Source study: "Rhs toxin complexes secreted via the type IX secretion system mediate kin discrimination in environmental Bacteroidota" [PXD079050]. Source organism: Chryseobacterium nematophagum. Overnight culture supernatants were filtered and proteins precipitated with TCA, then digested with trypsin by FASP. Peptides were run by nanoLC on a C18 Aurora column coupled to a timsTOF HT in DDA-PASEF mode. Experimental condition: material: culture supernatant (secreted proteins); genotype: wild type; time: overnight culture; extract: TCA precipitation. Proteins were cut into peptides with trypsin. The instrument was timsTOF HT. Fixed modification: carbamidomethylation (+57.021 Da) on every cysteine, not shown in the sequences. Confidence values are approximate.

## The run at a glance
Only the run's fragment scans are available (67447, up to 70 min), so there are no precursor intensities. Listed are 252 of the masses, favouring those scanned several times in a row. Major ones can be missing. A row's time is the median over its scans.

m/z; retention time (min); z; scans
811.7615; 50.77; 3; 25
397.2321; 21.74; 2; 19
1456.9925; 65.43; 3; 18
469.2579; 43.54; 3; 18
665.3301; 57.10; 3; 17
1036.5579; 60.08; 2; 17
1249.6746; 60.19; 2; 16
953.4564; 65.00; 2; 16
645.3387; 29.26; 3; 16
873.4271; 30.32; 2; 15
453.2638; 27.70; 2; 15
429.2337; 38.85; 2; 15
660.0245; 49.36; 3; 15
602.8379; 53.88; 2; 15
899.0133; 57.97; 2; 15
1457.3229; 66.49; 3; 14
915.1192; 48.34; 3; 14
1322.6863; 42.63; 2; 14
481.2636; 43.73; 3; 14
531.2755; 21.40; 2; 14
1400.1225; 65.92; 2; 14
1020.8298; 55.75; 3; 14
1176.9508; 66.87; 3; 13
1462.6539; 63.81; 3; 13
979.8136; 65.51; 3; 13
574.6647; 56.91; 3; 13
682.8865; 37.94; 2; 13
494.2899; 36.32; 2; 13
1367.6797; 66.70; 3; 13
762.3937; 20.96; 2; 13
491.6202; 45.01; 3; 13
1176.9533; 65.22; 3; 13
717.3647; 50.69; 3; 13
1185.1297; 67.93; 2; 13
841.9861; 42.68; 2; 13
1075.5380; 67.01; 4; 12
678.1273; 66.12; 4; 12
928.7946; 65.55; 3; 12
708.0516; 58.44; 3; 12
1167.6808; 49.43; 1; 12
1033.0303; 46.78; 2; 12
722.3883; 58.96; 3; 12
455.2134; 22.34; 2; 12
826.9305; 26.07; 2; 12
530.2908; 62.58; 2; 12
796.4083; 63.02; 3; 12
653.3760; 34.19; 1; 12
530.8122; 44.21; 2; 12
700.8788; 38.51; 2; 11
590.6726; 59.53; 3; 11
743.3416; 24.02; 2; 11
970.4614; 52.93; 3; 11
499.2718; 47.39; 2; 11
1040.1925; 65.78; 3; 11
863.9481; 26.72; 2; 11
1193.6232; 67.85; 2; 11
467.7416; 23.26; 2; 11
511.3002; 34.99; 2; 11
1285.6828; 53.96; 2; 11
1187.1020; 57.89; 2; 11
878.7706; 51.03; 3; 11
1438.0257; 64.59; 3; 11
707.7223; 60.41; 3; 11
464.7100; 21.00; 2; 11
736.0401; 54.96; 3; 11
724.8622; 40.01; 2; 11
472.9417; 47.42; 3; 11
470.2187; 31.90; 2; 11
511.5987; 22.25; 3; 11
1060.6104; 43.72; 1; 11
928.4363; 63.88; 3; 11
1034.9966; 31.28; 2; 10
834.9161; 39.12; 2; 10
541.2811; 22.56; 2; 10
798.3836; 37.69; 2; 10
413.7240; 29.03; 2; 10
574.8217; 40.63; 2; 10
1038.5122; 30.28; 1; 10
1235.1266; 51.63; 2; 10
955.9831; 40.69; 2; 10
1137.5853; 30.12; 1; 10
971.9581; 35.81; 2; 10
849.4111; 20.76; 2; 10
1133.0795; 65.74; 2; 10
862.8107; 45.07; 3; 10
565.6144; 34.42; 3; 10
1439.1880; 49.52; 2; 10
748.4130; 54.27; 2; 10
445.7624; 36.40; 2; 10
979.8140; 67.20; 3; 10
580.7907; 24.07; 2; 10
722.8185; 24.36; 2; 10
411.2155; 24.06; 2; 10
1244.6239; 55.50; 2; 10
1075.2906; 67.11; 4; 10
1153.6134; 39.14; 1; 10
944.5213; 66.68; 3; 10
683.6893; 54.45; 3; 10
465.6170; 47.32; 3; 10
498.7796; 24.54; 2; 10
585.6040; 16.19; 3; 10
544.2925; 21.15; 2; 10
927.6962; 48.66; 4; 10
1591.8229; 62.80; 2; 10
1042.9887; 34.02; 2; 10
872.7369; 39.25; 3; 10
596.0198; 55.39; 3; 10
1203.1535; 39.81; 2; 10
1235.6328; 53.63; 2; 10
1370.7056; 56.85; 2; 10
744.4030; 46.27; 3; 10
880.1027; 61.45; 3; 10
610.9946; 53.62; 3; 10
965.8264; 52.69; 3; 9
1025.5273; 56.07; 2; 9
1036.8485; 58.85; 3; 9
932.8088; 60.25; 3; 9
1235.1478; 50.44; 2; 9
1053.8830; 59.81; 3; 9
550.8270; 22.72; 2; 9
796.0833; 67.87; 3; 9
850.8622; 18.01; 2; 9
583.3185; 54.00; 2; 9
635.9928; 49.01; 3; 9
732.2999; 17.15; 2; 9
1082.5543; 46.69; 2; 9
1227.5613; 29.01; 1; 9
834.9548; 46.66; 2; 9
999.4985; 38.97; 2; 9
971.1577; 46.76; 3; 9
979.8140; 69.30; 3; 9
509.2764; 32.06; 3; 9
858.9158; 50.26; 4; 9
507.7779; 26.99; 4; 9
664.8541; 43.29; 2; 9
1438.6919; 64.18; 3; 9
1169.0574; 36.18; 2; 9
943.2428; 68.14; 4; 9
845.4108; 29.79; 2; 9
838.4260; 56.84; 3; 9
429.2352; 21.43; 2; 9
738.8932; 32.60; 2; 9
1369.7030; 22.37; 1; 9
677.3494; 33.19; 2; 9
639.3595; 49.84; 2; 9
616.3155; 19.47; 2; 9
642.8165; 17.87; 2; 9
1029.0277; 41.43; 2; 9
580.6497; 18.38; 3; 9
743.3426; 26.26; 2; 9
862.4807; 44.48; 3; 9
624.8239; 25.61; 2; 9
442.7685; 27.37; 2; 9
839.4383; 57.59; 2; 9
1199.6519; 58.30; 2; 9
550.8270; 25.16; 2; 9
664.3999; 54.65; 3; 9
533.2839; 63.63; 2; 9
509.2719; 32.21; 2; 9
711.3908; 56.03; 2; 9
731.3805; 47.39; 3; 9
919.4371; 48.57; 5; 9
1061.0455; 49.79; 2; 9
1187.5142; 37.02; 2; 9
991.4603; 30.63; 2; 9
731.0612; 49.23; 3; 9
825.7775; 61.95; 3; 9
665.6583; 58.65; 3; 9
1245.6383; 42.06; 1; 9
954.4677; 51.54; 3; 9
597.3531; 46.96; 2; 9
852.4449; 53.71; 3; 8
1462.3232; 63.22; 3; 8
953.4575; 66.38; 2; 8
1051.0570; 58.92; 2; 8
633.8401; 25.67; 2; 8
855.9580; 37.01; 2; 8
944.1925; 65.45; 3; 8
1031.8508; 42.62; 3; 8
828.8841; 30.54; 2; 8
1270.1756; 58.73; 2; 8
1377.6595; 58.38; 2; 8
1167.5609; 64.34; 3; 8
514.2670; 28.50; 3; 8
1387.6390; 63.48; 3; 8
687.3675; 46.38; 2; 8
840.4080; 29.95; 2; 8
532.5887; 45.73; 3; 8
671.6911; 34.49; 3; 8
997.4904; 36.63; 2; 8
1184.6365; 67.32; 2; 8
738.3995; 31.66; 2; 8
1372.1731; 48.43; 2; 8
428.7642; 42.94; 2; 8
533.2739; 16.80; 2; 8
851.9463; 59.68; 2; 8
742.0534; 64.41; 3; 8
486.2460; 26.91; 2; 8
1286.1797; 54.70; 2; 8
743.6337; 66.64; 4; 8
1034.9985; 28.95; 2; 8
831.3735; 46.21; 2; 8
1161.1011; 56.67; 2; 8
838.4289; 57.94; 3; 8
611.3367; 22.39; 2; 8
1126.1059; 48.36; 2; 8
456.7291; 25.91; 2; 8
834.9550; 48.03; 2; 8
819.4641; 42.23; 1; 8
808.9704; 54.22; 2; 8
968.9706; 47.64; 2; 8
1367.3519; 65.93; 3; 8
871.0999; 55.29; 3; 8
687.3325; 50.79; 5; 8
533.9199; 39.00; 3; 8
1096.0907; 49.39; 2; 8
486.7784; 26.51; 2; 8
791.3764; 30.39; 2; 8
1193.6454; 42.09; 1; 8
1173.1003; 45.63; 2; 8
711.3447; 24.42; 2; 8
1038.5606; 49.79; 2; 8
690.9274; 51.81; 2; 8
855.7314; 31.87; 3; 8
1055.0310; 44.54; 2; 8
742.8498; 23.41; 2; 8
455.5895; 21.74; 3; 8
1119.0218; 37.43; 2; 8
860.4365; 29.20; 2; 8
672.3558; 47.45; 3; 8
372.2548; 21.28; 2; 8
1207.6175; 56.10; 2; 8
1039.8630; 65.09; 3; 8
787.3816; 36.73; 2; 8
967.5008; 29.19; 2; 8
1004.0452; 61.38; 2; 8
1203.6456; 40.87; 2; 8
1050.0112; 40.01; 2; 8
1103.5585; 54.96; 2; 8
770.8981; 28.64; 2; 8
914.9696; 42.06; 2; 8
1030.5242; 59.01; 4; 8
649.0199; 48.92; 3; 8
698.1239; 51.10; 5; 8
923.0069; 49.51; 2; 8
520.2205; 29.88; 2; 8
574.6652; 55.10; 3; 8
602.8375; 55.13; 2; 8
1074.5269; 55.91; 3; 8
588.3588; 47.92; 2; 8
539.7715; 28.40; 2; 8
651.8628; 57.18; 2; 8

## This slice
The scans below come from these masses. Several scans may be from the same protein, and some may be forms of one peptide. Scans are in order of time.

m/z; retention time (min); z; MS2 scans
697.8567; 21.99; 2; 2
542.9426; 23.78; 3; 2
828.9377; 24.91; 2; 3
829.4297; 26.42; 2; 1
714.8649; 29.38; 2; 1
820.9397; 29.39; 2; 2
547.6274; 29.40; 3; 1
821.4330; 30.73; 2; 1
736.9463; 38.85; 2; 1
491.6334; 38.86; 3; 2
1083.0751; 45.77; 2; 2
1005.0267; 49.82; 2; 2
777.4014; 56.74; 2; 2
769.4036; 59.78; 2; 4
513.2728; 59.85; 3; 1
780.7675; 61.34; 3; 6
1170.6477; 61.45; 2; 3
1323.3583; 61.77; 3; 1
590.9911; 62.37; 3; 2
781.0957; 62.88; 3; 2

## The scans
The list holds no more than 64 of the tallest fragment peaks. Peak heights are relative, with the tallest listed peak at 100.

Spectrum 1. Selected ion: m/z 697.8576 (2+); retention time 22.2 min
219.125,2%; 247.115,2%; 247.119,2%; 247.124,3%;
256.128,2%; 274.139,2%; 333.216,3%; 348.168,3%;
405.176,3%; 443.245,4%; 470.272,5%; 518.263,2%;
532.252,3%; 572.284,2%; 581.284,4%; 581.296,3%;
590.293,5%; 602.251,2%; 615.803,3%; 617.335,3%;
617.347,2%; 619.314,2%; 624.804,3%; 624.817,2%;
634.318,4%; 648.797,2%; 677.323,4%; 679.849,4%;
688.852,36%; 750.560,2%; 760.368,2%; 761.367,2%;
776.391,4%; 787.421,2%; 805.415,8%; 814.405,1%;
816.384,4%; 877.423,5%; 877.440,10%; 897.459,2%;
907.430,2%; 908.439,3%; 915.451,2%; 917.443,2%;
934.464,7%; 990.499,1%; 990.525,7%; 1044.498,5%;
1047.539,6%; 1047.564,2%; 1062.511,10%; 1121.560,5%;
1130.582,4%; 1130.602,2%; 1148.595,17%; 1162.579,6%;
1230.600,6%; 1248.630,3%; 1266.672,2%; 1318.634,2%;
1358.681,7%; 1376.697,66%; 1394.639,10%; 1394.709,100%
Sequence: SSVMITTEENRK
P(correct): 0.90
Alternative assignments: none
Protein: MBL fold metallo-hydrolase (D1632_14080, A0A3M7L9L4)
Peak assignments: b3-H2O = 256.128, b3 = 274.139, b4 = 405.176, b5 = 518.263, b11-H2O++ = 615.803, b6 = 619.314, b11++ = 624.804, precursor-H2O++ = 688.852, y6 = 776.391, y7 = 877.440, y8 = 990.525, y9 = 1121.560, b11-H2O = 1230.600

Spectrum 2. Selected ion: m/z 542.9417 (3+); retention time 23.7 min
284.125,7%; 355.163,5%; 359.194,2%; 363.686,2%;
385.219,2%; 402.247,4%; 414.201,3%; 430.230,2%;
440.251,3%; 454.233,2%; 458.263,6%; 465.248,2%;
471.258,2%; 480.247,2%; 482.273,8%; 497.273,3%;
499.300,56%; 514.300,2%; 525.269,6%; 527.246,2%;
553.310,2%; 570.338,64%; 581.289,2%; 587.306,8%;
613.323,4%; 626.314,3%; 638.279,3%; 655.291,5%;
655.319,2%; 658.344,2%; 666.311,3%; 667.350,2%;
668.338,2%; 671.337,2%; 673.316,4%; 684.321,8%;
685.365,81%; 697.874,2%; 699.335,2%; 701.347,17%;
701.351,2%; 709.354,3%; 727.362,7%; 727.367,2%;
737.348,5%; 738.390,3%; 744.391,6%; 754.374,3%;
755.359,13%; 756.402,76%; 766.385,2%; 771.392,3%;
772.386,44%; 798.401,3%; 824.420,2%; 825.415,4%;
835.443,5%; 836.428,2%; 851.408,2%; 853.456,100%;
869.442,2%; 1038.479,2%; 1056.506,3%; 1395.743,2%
Sequence: not identified
Seems to contain ions of: TEKVENAPADAPNIR (3+), giving b3 = 359.194, y3 = 402.247, b4 = 458.263, y4 = 499.300, y5 = 570.338, b5 = 587.306, y6 = 685.365, b6 = 701.347, y7 = 756.402, b7 = 772.386, y8 = 853.456, b8 = 869.442

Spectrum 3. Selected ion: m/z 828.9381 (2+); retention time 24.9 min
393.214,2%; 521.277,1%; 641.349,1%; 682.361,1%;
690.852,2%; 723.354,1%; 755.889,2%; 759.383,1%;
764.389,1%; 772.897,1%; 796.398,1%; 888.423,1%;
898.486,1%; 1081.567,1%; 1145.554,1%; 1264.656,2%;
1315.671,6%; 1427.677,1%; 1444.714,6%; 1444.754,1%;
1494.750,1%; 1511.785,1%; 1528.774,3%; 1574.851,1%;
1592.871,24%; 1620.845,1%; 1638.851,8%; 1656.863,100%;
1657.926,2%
Sequence: LVEGIEKETHQVM[Oxidation]K
P(correct): 0.99
Alternative assignments: none
Protein: RidA family protein (D1631_01585, A0A3M7TCN2)
Peak assignments: y3 = 393.214, y4 = 521.277, b6 = 641.349, b12++ = 682.361, b13++ = 755.889, y6 = 759.383, y7 = 888.423, b8 = 898.486, y9-CH4SO = 1081.567, y9 = 1145.554, b11 = 1264.656, y11 = 1315.671, y12-NH3 = 1427.677, y12 = 1444.714, precursor = 1656.863

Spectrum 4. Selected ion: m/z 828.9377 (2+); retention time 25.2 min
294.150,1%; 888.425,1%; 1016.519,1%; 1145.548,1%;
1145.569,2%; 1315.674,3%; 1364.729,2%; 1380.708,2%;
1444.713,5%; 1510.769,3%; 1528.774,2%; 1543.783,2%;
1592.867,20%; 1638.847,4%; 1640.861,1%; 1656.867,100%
The same precursor as scan 3 and at about the same time. The peaks in common include that scan's y7, y9, y11 and y12.
Sequence: LVEGIEKETHQVM[Oxidation]K
P(correct): 0.90
Alternative assignments: none
Protein: RidA family protein (D1631_01585, A0A3M7TCN2)
Peak assignments: y2 = 294.150, y7 = 888.425, y8 = 1016.519, y9 = 1145.569, y11 = 1315.674, y12-CH4SO = 1380.708, y12 = 1444.713, b13 = 1510.769, y13 = 1543.783, precursor = 1656.867

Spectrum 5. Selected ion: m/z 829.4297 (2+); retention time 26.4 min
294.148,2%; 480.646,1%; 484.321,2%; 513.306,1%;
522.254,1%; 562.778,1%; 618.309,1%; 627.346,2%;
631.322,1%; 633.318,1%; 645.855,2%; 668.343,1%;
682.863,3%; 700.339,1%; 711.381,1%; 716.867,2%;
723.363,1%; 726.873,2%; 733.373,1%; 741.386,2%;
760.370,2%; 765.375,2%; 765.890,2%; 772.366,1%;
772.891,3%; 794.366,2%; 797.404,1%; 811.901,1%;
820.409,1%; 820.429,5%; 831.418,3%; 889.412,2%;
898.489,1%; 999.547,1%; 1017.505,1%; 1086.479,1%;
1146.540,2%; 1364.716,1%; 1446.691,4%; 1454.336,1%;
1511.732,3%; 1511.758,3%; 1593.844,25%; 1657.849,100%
Compared with scan 3, this peptide measures about 0.98 Da heavier. The peaks in common include that scan's b8. Shifted by that mass, divided by the ion's charge: scan 3's b12++ to 682.863, y4 to 522.254, y6 to 760.370, y7 to 889.412, y9 to 1146.540.
Sequence: LVEGIEKETHQ[Deamidated]VM[Oxidation]K
P(correct): 0.90
Alternative assignments: none
Protein: RidA family protein (D1631_01585, A0A3M7TCN2)
Peak assignments: y2 = 294.148, y4 = 522.254, b11++ = 633.318, b12++ = 682.863, y12++ = 723.363, y6 = 760.370, y13++ = 772.891, precursor-H2O++ = 820.429, y7 = 889.412, b8 = 898.489, b9 = 999.547, y8 = 1017.505, y9 = 1146.540, b12 = 1364.716, b13 = 1511.732, precursor = 1657.849

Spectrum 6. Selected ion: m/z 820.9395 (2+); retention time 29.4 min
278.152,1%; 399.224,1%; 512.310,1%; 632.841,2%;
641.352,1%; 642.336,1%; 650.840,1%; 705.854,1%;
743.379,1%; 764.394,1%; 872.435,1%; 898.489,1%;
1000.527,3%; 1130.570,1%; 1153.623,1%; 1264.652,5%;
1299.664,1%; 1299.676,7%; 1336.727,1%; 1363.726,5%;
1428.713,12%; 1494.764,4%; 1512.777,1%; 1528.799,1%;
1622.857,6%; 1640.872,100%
Against scan 4, the neutral mass is about 16.00 Da lighter. Moved by the same mass: that scan's b13 to 1494.764, y2 to 278.152, y7 to 872.435, y8 to 1000.527, y11 to 1299.676.
Sequence: LVEGIEKETHQVMK
P(correct): 0.99
Alternative assignments: none
Protein: RidA family protein (D1631_01585, A0A3M7TCN2)
Peak assignments: y2 = 278.152, b4 = 399.224, b5 = 512.310, b11++ = 632.841, b6 = 641.352, y5 = 642.336, y12-H2O++ = 705.854, y6 = 743.379, y13++ = 764.394, y7 = 872.435, b8 = 898.489, y8 = 1000.527, b11 = 1264.652, y11 = 1299.676, b12 = 1363.726, y12 = 1428.713, b13 = 1494.764, precursor = 1640.872

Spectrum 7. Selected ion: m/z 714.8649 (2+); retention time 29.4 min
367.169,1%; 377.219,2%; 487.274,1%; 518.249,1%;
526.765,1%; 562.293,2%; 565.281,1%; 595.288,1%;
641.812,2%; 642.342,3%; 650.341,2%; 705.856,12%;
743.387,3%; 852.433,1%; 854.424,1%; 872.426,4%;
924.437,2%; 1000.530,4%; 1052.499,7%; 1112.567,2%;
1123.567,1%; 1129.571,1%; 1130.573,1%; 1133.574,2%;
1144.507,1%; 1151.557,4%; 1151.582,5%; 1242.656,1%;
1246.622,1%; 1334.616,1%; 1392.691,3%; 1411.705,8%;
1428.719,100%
Compared with scan 6, this peptide measures about 212.15 Da lighter. Shared peaks include that scan's y5, y6, y7 and y8. Shifted by that mass: that scan's b11 to 1052.499 (b9 here), b12 to 1151.557 (b10 here).
Sequence: EGIEKETHQVMK
P(correct): 0.99
Alternative assignments: none
Protein: RidA family protein (D1631_01585, A0A3M7TCN2)
Peak assignments: y3 = 377.219, y4-H2O = 487.274, b9-NH3++ = 518.249, y9++ = 565.281, b11++ = 641.812, y5 = 642.342, y11++ = 650.341, precursor-H2O++ = 705.856, y6 = 743.387, y7-H2O = 854.424, y7 = 872.426, b8 = 924.437, y8 = 1000.530, b9 = 1052.499, y9 = 1129.571, y9 iso1 = 1130.573, b10-H2O = 1133.574, b10 = 1151.557, y10 = 1242.656, precursor = 1428.719

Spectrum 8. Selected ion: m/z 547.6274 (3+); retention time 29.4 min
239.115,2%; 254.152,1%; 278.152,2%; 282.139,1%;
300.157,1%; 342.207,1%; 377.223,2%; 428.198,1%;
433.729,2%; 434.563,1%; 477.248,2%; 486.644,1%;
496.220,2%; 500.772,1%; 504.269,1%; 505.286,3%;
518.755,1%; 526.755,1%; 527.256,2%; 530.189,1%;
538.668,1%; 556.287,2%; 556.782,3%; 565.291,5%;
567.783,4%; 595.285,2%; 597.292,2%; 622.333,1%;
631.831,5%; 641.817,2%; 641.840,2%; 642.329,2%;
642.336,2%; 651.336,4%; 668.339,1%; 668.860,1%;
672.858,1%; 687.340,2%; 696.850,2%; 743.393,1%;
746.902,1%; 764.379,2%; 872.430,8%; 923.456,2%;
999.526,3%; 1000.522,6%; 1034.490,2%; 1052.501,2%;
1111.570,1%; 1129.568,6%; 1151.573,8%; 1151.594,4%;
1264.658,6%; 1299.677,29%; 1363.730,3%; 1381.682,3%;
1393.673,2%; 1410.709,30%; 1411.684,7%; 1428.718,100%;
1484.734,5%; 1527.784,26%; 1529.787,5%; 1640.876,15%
Same neutral mass as scan 6, at another charge and at about the same time. Recurring here: that scan's b12, y2, y5, y6, y7, y8, y11 and y12.
Sequence: LVEGIEKETHQVMK
P(correct): 0.99
Alternative assignments: none
Protein: RidA family protein (D1631_01585, A0A3M7TCN2)
Peak assignments: int. TH = 239.115, y2 = 278.152, int. EGI = 300.157, b3 = 342.207, y3 = 377.223, y7-NH3++ = 428.198, int. ETHQ = 496.220, y8++ = 500.772, y4 = 505.286, y9-H2O++ = 556.287, y9-NH3++ = 556.782, y9++ = 565.291, y11-NH3++ = 641.817, y5 = 642.336, y6 = 743.393, y7 = 872.430, b9 = 999.526, y8 = 1000.522, y9-H2O = 1111.570, y9 = 1129.568, b11 = 1264.658, y11 = 1299.677, b12 = 1363.730, y12-H2O = 1410.709, y12-NH3 = 1411.684, y12 = 1428.718, y13 = 1527.784, precursor = 1640.876

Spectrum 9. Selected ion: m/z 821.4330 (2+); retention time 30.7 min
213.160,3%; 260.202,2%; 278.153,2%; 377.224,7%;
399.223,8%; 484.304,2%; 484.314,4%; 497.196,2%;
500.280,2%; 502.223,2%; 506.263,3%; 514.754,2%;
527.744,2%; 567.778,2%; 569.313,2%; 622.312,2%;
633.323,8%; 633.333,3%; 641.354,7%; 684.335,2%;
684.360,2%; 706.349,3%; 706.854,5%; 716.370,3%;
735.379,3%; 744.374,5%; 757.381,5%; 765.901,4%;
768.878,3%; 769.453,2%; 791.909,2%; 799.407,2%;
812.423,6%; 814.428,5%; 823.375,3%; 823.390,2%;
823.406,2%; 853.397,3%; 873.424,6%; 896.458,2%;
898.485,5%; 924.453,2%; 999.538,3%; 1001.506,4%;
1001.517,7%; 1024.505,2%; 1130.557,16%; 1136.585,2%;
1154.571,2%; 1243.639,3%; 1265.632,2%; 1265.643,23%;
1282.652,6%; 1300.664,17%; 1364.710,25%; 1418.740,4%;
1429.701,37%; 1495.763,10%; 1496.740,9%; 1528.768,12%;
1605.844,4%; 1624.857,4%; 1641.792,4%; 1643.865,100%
Relative to scan 6, the neutral mass is about 0.99 Da heavier. The peaks in common include that scan's b4, b6, b8 and y2. Moved by the same mass, divided by the ion's charge: scan 6's b11 to 1265.632, b11++ to 633.323, b12 to 1364.710, b13 to 1495.763, y6 to 744.374.
Sequence: LVEGIEKETHQ[Deamidated]VMK
P(correct): 0.99
Alternative assignments: none
Protein: RidA family protein (D1631_01585, A0A3M7TCN2)
Peak assignments: b2 = 213.160, y2 = 278.153, y3 = 377.224, b4 = 399.223, b9++ = 500.280, y4 = 506.263, y10++ = 622.312, b11++ = 633.323, b6 = 641.354, y12-H2O++ = 706.349, y12-H2O++ iso1 = 706.854, y6 = 744.374, b7 = 769.453, precursor-H2O++ = 812.423, y7 = 873.424, b8 = 898.485, b9 = 999.538, y8 = 1001.506, y9 = 1130.557, b10 = 1136.585, y10 = 1243.639, b11 = 1265.632, y11-H2O = 1282.652, y11 = 1300.664, b12 = 1364.710, y12 = 1429.701, b13 = 1495.763, y13 = 1528.768

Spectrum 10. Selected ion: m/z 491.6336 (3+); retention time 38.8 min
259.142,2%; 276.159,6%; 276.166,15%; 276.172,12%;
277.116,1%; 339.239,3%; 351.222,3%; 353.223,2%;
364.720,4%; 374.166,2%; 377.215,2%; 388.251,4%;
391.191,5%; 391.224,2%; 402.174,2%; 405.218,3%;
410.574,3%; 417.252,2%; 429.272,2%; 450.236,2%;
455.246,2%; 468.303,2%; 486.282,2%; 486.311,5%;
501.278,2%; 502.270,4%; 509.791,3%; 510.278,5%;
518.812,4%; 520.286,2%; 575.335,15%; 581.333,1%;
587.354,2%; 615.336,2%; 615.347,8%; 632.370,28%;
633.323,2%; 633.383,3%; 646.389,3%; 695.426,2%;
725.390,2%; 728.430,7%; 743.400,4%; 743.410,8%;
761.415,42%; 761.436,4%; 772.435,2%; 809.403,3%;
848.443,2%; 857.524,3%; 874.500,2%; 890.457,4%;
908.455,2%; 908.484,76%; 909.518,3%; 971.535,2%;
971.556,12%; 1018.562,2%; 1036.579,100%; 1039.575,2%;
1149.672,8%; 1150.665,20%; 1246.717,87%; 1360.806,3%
Sequence: LIPIKFELKDTR
P(correct): 0.99
Alternative assignments: none
Protein: T9SS C-terminal target domain-containing protein (D1632_17980, A0A3M7L845)
Peak assignments: y2-NH3 = 259.142, y2 = 276.166, int. KF = 276.172, int. FE = 277.116, int. PIK = 339.239, y3-NH3 = 374.166, y3 = 391.191, int. PIKF = 486.311, y4-H2O = 501.278, y8-H2O++ = 509.791, y8-NH3++ = 510.278, y9++ = 575.335, y5-NH3 = 615.347, y5 = 632.370, int. PIKFEL = 728.430, y6-H2O = 743.400, y6 = 761.415, y7 = 908.484, y8-H2O = 1018.562, y8 = 1036.579, y9 = 1149.672, y10 = 1246.717

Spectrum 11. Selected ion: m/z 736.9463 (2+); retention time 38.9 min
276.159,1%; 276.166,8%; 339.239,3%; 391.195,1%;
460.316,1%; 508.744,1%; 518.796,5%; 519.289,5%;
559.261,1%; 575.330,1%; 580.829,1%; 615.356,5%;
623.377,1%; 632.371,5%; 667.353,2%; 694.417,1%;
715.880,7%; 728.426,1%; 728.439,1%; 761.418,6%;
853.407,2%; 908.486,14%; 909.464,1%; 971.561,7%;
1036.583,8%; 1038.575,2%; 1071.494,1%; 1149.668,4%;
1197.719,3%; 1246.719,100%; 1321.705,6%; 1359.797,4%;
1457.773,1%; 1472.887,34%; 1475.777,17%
Same neutral mass as scan 10, in a different charge state and at about the same time. Recurring here: scan 10's y3, y5, y6, y7, y8, y9, y9++ and y10.
Sequence: LIPIKFELKDTR
P(correct): 0.99
Alternative assignments: none
Protein: T9SS C-terminal target domain-containing protein (D1632_17980, A0A3M7L845)
Peak assignments: y2 = 276.166, int. PIK = 339.239, y3 = 391.195, y8++ = 518.796, y4 = 519.289, y9++ = 575.330, y5-NH3 = 615.356, y5 = 632.371, precursor-NH3++ = 728.426, int. PIKFEL = 728.439, y6 = 761.418, y7 = 908.486, y8 = 1036.583, y9 = 1149.668, b10 = 1197.719, y10 = 1246.719, y11 = 1359.797, precursor = 1472.887

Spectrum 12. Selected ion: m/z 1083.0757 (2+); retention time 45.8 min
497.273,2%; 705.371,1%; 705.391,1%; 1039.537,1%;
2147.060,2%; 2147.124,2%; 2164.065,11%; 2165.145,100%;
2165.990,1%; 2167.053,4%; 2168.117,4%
Sequence: RFVIYPNPVNNELYIEGK
P(correct): 0.60
Alternative assignments: none
Protein: T9SS C-terminal target domain-containing protein (D1632_17980, A0A3M7L845), if the peptide is right
Peak assignments: y6-NH3 = 705.391, precursor = 2165.145

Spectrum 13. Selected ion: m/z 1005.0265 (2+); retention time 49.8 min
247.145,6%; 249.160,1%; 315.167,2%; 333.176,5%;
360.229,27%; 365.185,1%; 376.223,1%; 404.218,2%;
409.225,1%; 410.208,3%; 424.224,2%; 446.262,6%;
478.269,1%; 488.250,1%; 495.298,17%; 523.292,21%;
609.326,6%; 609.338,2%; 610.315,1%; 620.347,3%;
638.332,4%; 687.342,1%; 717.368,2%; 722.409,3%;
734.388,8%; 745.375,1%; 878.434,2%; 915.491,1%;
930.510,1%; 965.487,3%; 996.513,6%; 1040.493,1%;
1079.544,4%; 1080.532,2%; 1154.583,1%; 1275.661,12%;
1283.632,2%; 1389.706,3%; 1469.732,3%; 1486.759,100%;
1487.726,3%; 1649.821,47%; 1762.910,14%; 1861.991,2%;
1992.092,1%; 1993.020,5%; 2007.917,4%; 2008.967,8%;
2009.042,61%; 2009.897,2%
Sequence: FVIYPNPVNNELYIEGK
P(correct): 0.99
Alternative assignments: none
Protein: T9SS C-terminal target domain-containing protein (D1632_17980, A0A3M7L845)
Peak assignments: b2 = 247.145, y3-H2O = 315.167, y3 = 333.176, b3 = 360.229, int. VIY = 376.223, y4 = 446.262, int. IYPN = 488.250, a4 = 495.298, b4 = 523.292, y5 = 609.326, b5 = 620.347, y11++ = 638.332, b6-NH3 = 717.368, y6 = 722.409, b6 = 734.388, b8 = 930.510, y8 = 965.487, precursor-NH3++ = 996.513, y9 = 1079.544, y11 = 1275.661, y12 = 1389.706, y13-NH3 = 1469.732, y13 = 1486.759, y14 = 1649.821, y15 = 1762.910, y16 = 1861.991, precursor = 2009.042

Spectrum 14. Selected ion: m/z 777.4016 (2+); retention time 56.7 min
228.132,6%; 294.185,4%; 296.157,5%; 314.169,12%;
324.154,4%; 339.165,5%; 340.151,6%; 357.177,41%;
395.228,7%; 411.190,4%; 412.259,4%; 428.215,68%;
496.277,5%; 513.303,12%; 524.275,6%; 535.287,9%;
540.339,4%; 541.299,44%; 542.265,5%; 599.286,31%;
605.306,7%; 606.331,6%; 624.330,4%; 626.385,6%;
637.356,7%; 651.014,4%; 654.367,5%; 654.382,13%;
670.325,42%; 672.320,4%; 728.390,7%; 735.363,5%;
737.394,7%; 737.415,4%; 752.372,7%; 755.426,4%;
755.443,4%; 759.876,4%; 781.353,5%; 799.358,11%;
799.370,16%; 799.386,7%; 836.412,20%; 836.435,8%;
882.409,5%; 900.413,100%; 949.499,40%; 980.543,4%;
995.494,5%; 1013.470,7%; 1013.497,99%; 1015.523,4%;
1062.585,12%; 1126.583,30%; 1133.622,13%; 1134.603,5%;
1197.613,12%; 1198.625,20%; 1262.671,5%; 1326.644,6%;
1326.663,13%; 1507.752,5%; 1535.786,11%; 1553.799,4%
Sequence: NLEAILTEAGM[Oxidation]TFK
P(correct): 0.99
Alternative assignments: none
Protein: RidA family protein (D1631_01585, A0A3M7TCN2)
Peak assignments: b2 = 228.132, y2 = 294.185, int. LEA = 314.169, b3-H2O = 339.165, b3-NH3 = 340.151, b3 = 357.177, y3 = 395.228, b4-NH3 = 411.190, b4 = 428.215, a5 = 513.303, b5-NH3 = 524.275, y5-CH4SO = 535.287, b5 = 541.299, y4 = 542.265, y5 = 599.286, a6 = 626.385, b6-NH3 = 637.356, b6 = 654.382, y6 = 670.325, y7-CH4SO = 735.363, b7-H2O = 737.415, b7 = 755.426, y7-H2O = 781.353, y7 = 799.370, y8-CH4SO = 836.412, y8-H2O = 882.409, y8 = 900.413, y9-CH4SO = 949.499, b10-NH3 = 995.494, y9 = 1013.497, y10-CH4SO = 1062.585, y10 = 1126.583, y11-CH4SO = 1133.622, y11 = 1197.613, y12-CH4SO = 1262.671, y12 = 1326.663

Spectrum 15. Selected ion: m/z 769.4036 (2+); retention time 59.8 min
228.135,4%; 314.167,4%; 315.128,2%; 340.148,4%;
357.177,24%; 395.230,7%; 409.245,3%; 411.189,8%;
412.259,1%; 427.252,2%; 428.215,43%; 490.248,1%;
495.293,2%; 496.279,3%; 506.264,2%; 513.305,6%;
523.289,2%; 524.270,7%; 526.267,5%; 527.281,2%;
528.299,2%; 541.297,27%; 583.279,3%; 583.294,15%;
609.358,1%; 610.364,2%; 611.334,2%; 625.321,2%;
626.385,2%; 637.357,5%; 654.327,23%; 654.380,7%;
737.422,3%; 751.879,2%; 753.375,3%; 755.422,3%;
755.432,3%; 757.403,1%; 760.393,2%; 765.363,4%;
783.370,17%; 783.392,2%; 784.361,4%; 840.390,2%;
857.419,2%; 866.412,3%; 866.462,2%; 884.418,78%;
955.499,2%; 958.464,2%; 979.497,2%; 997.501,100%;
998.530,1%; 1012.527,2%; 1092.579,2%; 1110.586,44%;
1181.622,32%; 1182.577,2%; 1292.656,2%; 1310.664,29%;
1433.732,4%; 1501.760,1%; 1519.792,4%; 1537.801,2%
Relative to scan 14, this peptide measures about 16.00 Da lighter. The peaks in common include that scan's b2, b3, b4, b5, b6, b7 and y3. Shifted by that mass: scan 14's y4 to 526.267, y5 to 583.294, y6 to 654.327, y7 to 783.370, y8 to 884.418.
Sequence: NLEAILTEAGMTFK
P(correct): 0.99
Alternative assignments: none
Protein: RidA family protein (D1631_01585, A0A3M7TCN2)
Peak assignments: b2 = 228.135, b3-NH3 = 340.148, b3 = 357.177, y3 = 395.230, b4-NH3 = 411.189, int. LEAI = 427.252, b4 = 428.215, y9-H2O++ = 490.248, a5 = 513.305, b5-H2O = 523.289, b5-NH3 = 524.270, y4 = 526.267, b5 = 541.297, y5 = 583.294, a6 = 626.385, b6-NH3 = 637.357, y6 = 654.327, b6 = 654.380, b7-H2O = 737.422, b7 = 755.432, precursor-H2O++ = 760.393, y7-H2O = 765.363, y7 = 783.370, y8-H2O = 866.412, b8-H2O = 866.462, y8 = 884.418, y9-H2O = 979.497, y9 = 997.501, b10 = 1012.527, y10-H2O = 1092.579, y10 = 1110.586, y11 = 1181.622, y12-H2O = 1292.656, y12 = 1310.664, precursor = 1537.801

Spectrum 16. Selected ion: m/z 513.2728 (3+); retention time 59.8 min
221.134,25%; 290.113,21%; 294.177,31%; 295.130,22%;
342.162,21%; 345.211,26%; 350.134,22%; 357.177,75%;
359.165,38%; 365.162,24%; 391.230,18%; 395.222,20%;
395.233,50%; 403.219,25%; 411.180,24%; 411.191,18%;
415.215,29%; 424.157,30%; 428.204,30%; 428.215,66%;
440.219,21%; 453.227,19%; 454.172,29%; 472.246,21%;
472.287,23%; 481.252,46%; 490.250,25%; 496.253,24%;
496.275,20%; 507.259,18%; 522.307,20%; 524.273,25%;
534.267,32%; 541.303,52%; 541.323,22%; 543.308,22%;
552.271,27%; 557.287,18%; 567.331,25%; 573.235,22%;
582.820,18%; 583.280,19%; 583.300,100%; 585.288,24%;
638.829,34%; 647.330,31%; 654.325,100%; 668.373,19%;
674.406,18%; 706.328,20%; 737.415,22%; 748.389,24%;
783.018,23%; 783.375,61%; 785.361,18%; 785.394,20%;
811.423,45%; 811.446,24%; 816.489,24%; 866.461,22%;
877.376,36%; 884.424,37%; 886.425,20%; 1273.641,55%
The same neutral mass as scan 15, in a different charge state and at about the same time. Shared peaks include scan 15's b3, b4, b5, y3, y5, y6, y7 and y8.
Sequence: NLEAILTEAGMTFK
P(correct): 0.99
Alternative assignments: none
Protein: RidA family protein (D1631_01585, A0A3M7TCN2)
Peak assignments: y2 = 294.177, b3 = 357.177, y3 = 395.233, b4-NH3 = 411.191, b4 = 428.215, y9-H2O++ = 490.250, precursor-H2O+++ = 507.259, b5-NH3 = 524.273, b5 = 541.303, y5 = 583.300, y12-NH3++ = 647.330, y6 = 654.325, b7-H2O = 737.415, y7 = 783.375, b8-H2O = 866.461, y8 = 884.424

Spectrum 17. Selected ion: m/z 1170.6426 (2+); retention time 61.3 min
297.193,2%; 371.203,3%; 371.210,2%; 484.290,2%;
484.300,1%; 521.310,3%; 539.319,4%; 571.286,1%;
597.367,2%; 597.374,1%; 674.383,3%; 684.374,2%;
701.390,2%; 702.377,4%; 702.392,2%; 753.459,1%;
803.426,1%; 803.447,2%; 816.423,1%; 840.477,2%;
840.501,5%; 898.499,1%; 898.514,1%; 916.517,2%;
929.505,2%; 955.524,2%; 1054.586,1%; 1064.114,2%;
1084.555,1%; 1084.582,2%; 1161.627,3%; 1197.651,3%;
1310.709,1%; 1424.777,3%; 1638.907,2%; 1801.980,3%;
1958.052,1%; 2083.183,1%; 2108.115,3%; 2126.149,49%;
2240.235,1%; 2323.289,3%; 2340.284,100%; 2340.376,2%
Sequence: TLPAGVYTLNLLEDSGVIISHK
P(correct): 0.99
Alternative assignments: none
Protein: T9SS C-terminal target domain-containing protein (D1632_17980, A0A3M7L845)
Peak assignments: y3 = 371.203, y4 = 484.290, b6-H2O = 521.310, b6 = 539.319, y5 = 597.374, a7 = 674.383, b7-H2O = 684.374, b7 = 702.377, y7 = 753.459, b8 = 803.426, y8 = 840.501, b9-H2O = 898.499, b9 = 916.517, y9 = 955.524, y20-H2O++ = 1054.586, y10 = 1084.555, precursor-H2O++ = 1161.627, y11 = 1197.651, y12 = 1310.709, y13 = 1424.777, y15 = 1638.907, y16 = 1801.980, y18 = 1958.052, y20-H2O = 2108.115, y20 = 2126.149, precursor = 2340.284

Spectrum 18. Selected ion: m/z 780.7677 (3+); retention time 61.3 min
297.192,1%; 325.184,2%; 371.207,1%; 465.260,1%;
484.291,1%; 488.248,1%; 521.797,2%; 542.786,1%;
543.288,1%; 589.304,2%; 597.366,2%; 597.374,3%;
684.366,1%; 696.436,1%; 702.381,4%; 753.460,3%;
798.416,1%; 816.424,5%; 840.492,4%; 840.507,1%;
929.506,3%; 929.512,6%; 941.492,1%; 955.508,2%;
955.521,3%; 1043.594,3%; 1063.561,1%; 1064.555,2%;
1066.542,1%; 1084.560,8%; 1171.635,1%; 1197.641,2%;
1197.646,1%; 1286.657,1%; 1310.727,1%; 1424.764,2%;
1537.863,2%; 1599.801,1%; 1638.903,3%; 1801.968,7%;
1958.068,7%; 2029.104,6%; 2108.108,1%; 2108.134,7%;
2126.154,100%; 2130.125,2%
Same neutral mass as scan 17, in a different charge state and at about the same time. Shared peaks include that scan's y10, y11, y12, y13, y15, y16, y18 and y20.
Sequence: TLPAGVYTLNLLEDSGVIISHK
P(correct): 0.99
Alternative assignments: none
Protein: T9SS C-terminal target domain-containing protein (D1632_17980, A0A3M7L845)
Peak assignments: int. PAGV = 325.184, y3 = 371.207, y4 = 484.291, int. PAGVY = 488.248, y10++ = 542.786, y10++ iso1 = 543.288, y5 = 597.374, b7-H2O = 684.366, y6 = 696.436, b7 = 702.381, y7 = 753.460, y8 = 840.492, y9 = 955.521, y20++ = 1063.561, y10-H2O = 1066.542, y10 = 1084.560, y11 = 1197.646, y12 = 1310.727, y13 = 1424.764, y14 = 1537.863, y15 = 1638.903, y16 = 1801.968, y18 = 1958.068, y19 = 2029.104, y20-H2O = 2108.134, y20 = 2126.154

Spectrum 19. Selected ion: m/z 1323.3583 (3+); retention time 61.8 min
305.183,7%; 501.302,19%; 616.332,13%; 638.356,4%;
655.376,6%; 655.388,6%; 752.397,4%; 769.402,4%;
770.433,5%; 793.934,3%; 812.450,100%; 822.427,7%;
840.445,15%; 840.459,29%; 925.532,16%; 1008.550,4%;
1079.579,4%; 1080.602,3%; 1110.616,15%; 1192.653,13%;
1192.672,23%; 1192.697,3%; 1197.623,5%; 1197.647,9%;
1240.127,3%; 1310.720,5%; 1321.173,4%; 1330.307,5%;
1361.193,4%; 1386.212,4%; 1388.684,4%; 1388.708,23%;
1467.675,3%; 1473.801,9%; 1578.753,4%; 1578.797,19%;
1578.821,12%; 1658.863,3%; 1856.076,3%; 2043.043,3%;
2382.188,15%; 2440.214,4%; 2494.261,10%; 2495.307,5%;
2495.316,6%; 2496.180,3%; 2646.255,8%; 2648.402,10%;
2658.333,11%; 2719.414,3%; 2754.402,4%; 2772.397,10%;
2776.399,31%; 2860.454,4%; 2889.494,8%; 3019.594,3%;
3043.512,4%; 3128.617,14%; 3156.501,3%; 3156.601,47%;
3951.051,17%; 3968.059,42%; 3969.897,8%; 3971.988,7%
Sequence: NIINTVNAPAAIGPYSQANMANGVLYISGQIPVDPVTGK
P(correct): 0.90
Alternative assignments: none
Protein: RidA family protein (D1631_01585, A0A3M7TCN2)
Peak assignments: y3 = 305.183, y5 = 501.302, y6 = 616.332, b6-NH3 = 638.356, b6 = 655.376, b7-NH3 = 752.397, y15++ = 793.934, y8 = 812.450, b8 = 840.459, y9 = 925.532, b10 = 1008.550, b11 = 1079.579, y11 = 1110.616, b12 = 1192.672, y12 = 1197.647, y13 = 1310.720, y27++ = 1388.708, y14 = 1473.801, b16-H2O = 1578.821, b24 = 2382.188, b25 = 2495.307, b26 = 2658.333, y26 = 2719.414, b27-NH3 = 2754.402, y27 = 2776.399, y28 = 2889.494, b30 = 3043.512, y31 = 3128.617, b31 = 3156.601, precursor = 3968.059

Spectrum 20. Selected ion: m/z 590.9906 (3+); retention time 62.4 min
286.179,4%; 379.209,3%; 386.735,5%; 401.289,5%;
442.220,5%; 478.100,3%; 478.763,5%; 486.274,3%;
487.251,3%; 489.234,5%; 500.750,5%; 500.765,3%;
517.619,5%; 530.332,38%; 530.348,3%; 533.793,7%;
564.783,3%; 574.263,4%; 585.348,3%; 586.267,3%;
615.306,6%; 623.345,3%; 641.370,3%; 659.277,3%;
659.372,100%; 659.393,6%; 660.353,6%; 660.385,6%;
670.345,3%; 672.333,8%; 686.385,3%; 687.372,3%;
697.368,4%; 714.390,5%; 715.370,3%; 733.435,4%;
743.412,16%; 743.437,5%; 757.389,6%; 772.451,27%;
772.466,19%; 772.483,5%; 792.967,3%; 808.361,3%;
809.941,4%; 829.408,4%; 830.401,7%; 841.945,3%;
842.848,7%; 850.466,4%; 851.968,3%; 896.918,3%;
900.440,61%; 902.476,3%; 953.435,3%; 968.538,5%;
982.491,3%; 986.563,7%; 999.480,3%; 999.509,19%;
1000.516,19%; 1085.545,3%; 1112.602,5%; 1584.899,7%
Sequence: ADVTREIDVIEEILR
P(correct): 0.99
Alternative assignments: none
Protein: Phenylalanine--tRNA ligase beta subunit (pheT, A0A3M7TGJ8)
Peak assignments: y6++ = 386.735, y3 = 401.289, b8-NH3++ = 442.220, y4 = 530.332, y5-H2O = 641.370, y5 = 659.372, b6 = 672.333, y12++ = 743.412, y6 = 772.451, y13++ = 792.967, y14-NH3++ = 841.945, y14++ = 850.466, b8 = 900.440, y8-H2O = 968.538, b9-NH3 = 982.491, y8 = 986.563, b9 = 999.509, b9 iso1 = 1000.516, b10 = 1112.602, y13 = 1584.899

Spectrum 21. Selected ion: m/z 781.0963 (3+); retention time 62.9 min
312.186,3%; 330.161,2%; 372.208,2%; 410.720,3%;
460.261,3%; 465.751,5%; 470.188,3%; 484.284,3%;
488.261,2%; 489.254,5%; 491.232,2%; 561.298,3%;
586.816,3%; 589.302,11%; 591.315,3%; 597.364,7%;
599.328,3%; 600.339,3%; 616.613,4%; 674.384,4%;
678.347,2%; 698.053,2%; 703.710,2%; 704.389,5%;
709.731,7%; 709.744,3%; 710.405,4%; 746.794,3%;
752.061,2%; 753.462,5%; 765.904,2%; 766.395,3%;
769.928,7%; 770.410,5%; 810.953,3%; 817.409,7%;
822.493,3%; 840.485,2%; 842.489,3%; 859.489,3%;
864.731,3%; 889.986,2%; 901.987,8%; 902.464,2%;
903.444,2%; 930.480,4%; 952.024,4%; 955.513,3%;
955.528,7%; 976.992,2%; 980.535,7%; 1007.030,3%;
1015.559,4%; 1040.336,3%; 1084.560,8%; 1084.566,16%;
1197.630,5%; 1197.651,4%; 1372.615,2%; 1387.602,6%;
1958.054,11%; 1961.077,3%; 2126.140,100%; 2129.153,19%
Sequence: TLPAGVYTLN[Deamidated]LLEN[Deamidated]SGVIISHK
P(correct): 0.85
Alternative assignments: none
Protein: a variant or close relative of T9SS C-terminal target domain-containing protein (D1632_17980, A0A3M7L845)
Peak assignments: b3 = 312.186, y4 = 484.284, y5 = 597.364, y11++ = 599.328, y13-H2O++ = 704.389, y7 = 753.462, y14++ = 769.928, y8-H2O = 822.493, y8 = 840.485, y16++ = 901.987, y9 = 955.528, y19-NH3++ = 1007.030, y19++ = 1015.559, y10 = 1084.560, y11 = 1197.651

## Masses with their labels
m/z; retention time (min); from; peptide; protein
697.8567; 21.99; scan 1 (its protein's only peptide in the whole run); SSVMITTEENRK; MBL fold metallo-hydrolase (A0A3M7L9L4) (rests on one peptide)
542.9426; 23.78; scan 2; not assigned; -
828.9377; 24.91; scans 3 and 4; LVEGIEKETHQVM[Oxidation]K; RidA family protein (A0A3M7TCN2)
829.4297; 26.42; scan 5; LVEGIEKETHQ[Deamidated]VM[Oxidation]K; RidA family protein (A0A3M7TCN2)
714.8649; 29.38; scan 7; EGIEKETHQVMK; RidA family protein (A0A3M7TCN2)
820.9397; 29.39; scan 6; LVEGIEKETHQVMK; RidA family protein (A0A3M7TCN2)
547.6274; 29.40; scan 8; LVEGIEKETHQVMK; RidA family protein (A0A3M7TCN2)
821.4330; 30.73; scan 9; LVEGIEKETHQ[Deamidated]VMK; RidA family protein (A0A3M7TCN2)
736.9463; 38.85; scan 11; LIPIKFELKDTR; T9SS C-terminal target domain-containing protein (A0A3M7L845)
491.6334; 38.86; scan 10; LIPIKFELKDTR; T9SS C-terminal target domain-containing protein (A0A3M7L845)
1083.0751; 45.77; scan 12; RFVIYPNPVNNELYIEGK (uncertain); T9SS C-terminal target domain-containing protein (A0A3M7L845), if the peptide is right
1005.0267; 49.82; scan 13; FVIYPNPVNNELYIEGK; T9SS C-terminal target domain-containing protein (A0A3M7L845)
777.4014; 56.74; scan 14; NLEAILTEAGM[Oxidation]TFK; RidA family protein (A0A3M7TCN2)
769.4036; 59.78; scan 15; NLEAILTEAGMTFK; RidA family protein (A0A3M7TCN2)
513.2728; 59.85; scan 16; NLEAILTEAGMTFK; RidA family protein (A0A3M7TCN2)
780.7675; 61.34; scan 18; TLPAGVYTLNLLEDSGVIISHK; T9SS C-terminal target domain-containing protein (A0A3M7L845)
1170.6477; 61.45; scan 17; TLPAGVYTLNLLEDSGVIISHK; T9SS C-terminal target domain-containing protein (A0A3M7L845)
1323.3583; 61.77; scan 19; NIINTVNAPAAIGPYSQANMANGVLYISGQIPVDPVTGK; RidA family protein (A0A3M7TCN2)
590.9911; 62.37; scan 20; ADVTREIDVIEEILR; pheT
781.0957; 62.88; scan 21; TLPAGVYTLN[Deamidated]LLEN[Deamidated]SGVIISHK; a variant or close relative of T9SS C-terminal target domain-containing protein (A0A3M7L845)

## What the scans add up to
- Scans 3, 4, 5, 6, 7, 8, 9, 14, 15, 16 and 19: 4 peptides of RidA family protein (D1631_01585, A0A3M7TCN2). These scans cover residues 3-69 of its 126 residues.
- Scans 10, 11, 13, 17, 18 and 21: 4 peptides of T9SS C-terminal target domain-containing protein (D1632_17980, A0A3M7L845) or of its close relatives. Scan 12 may belong here too.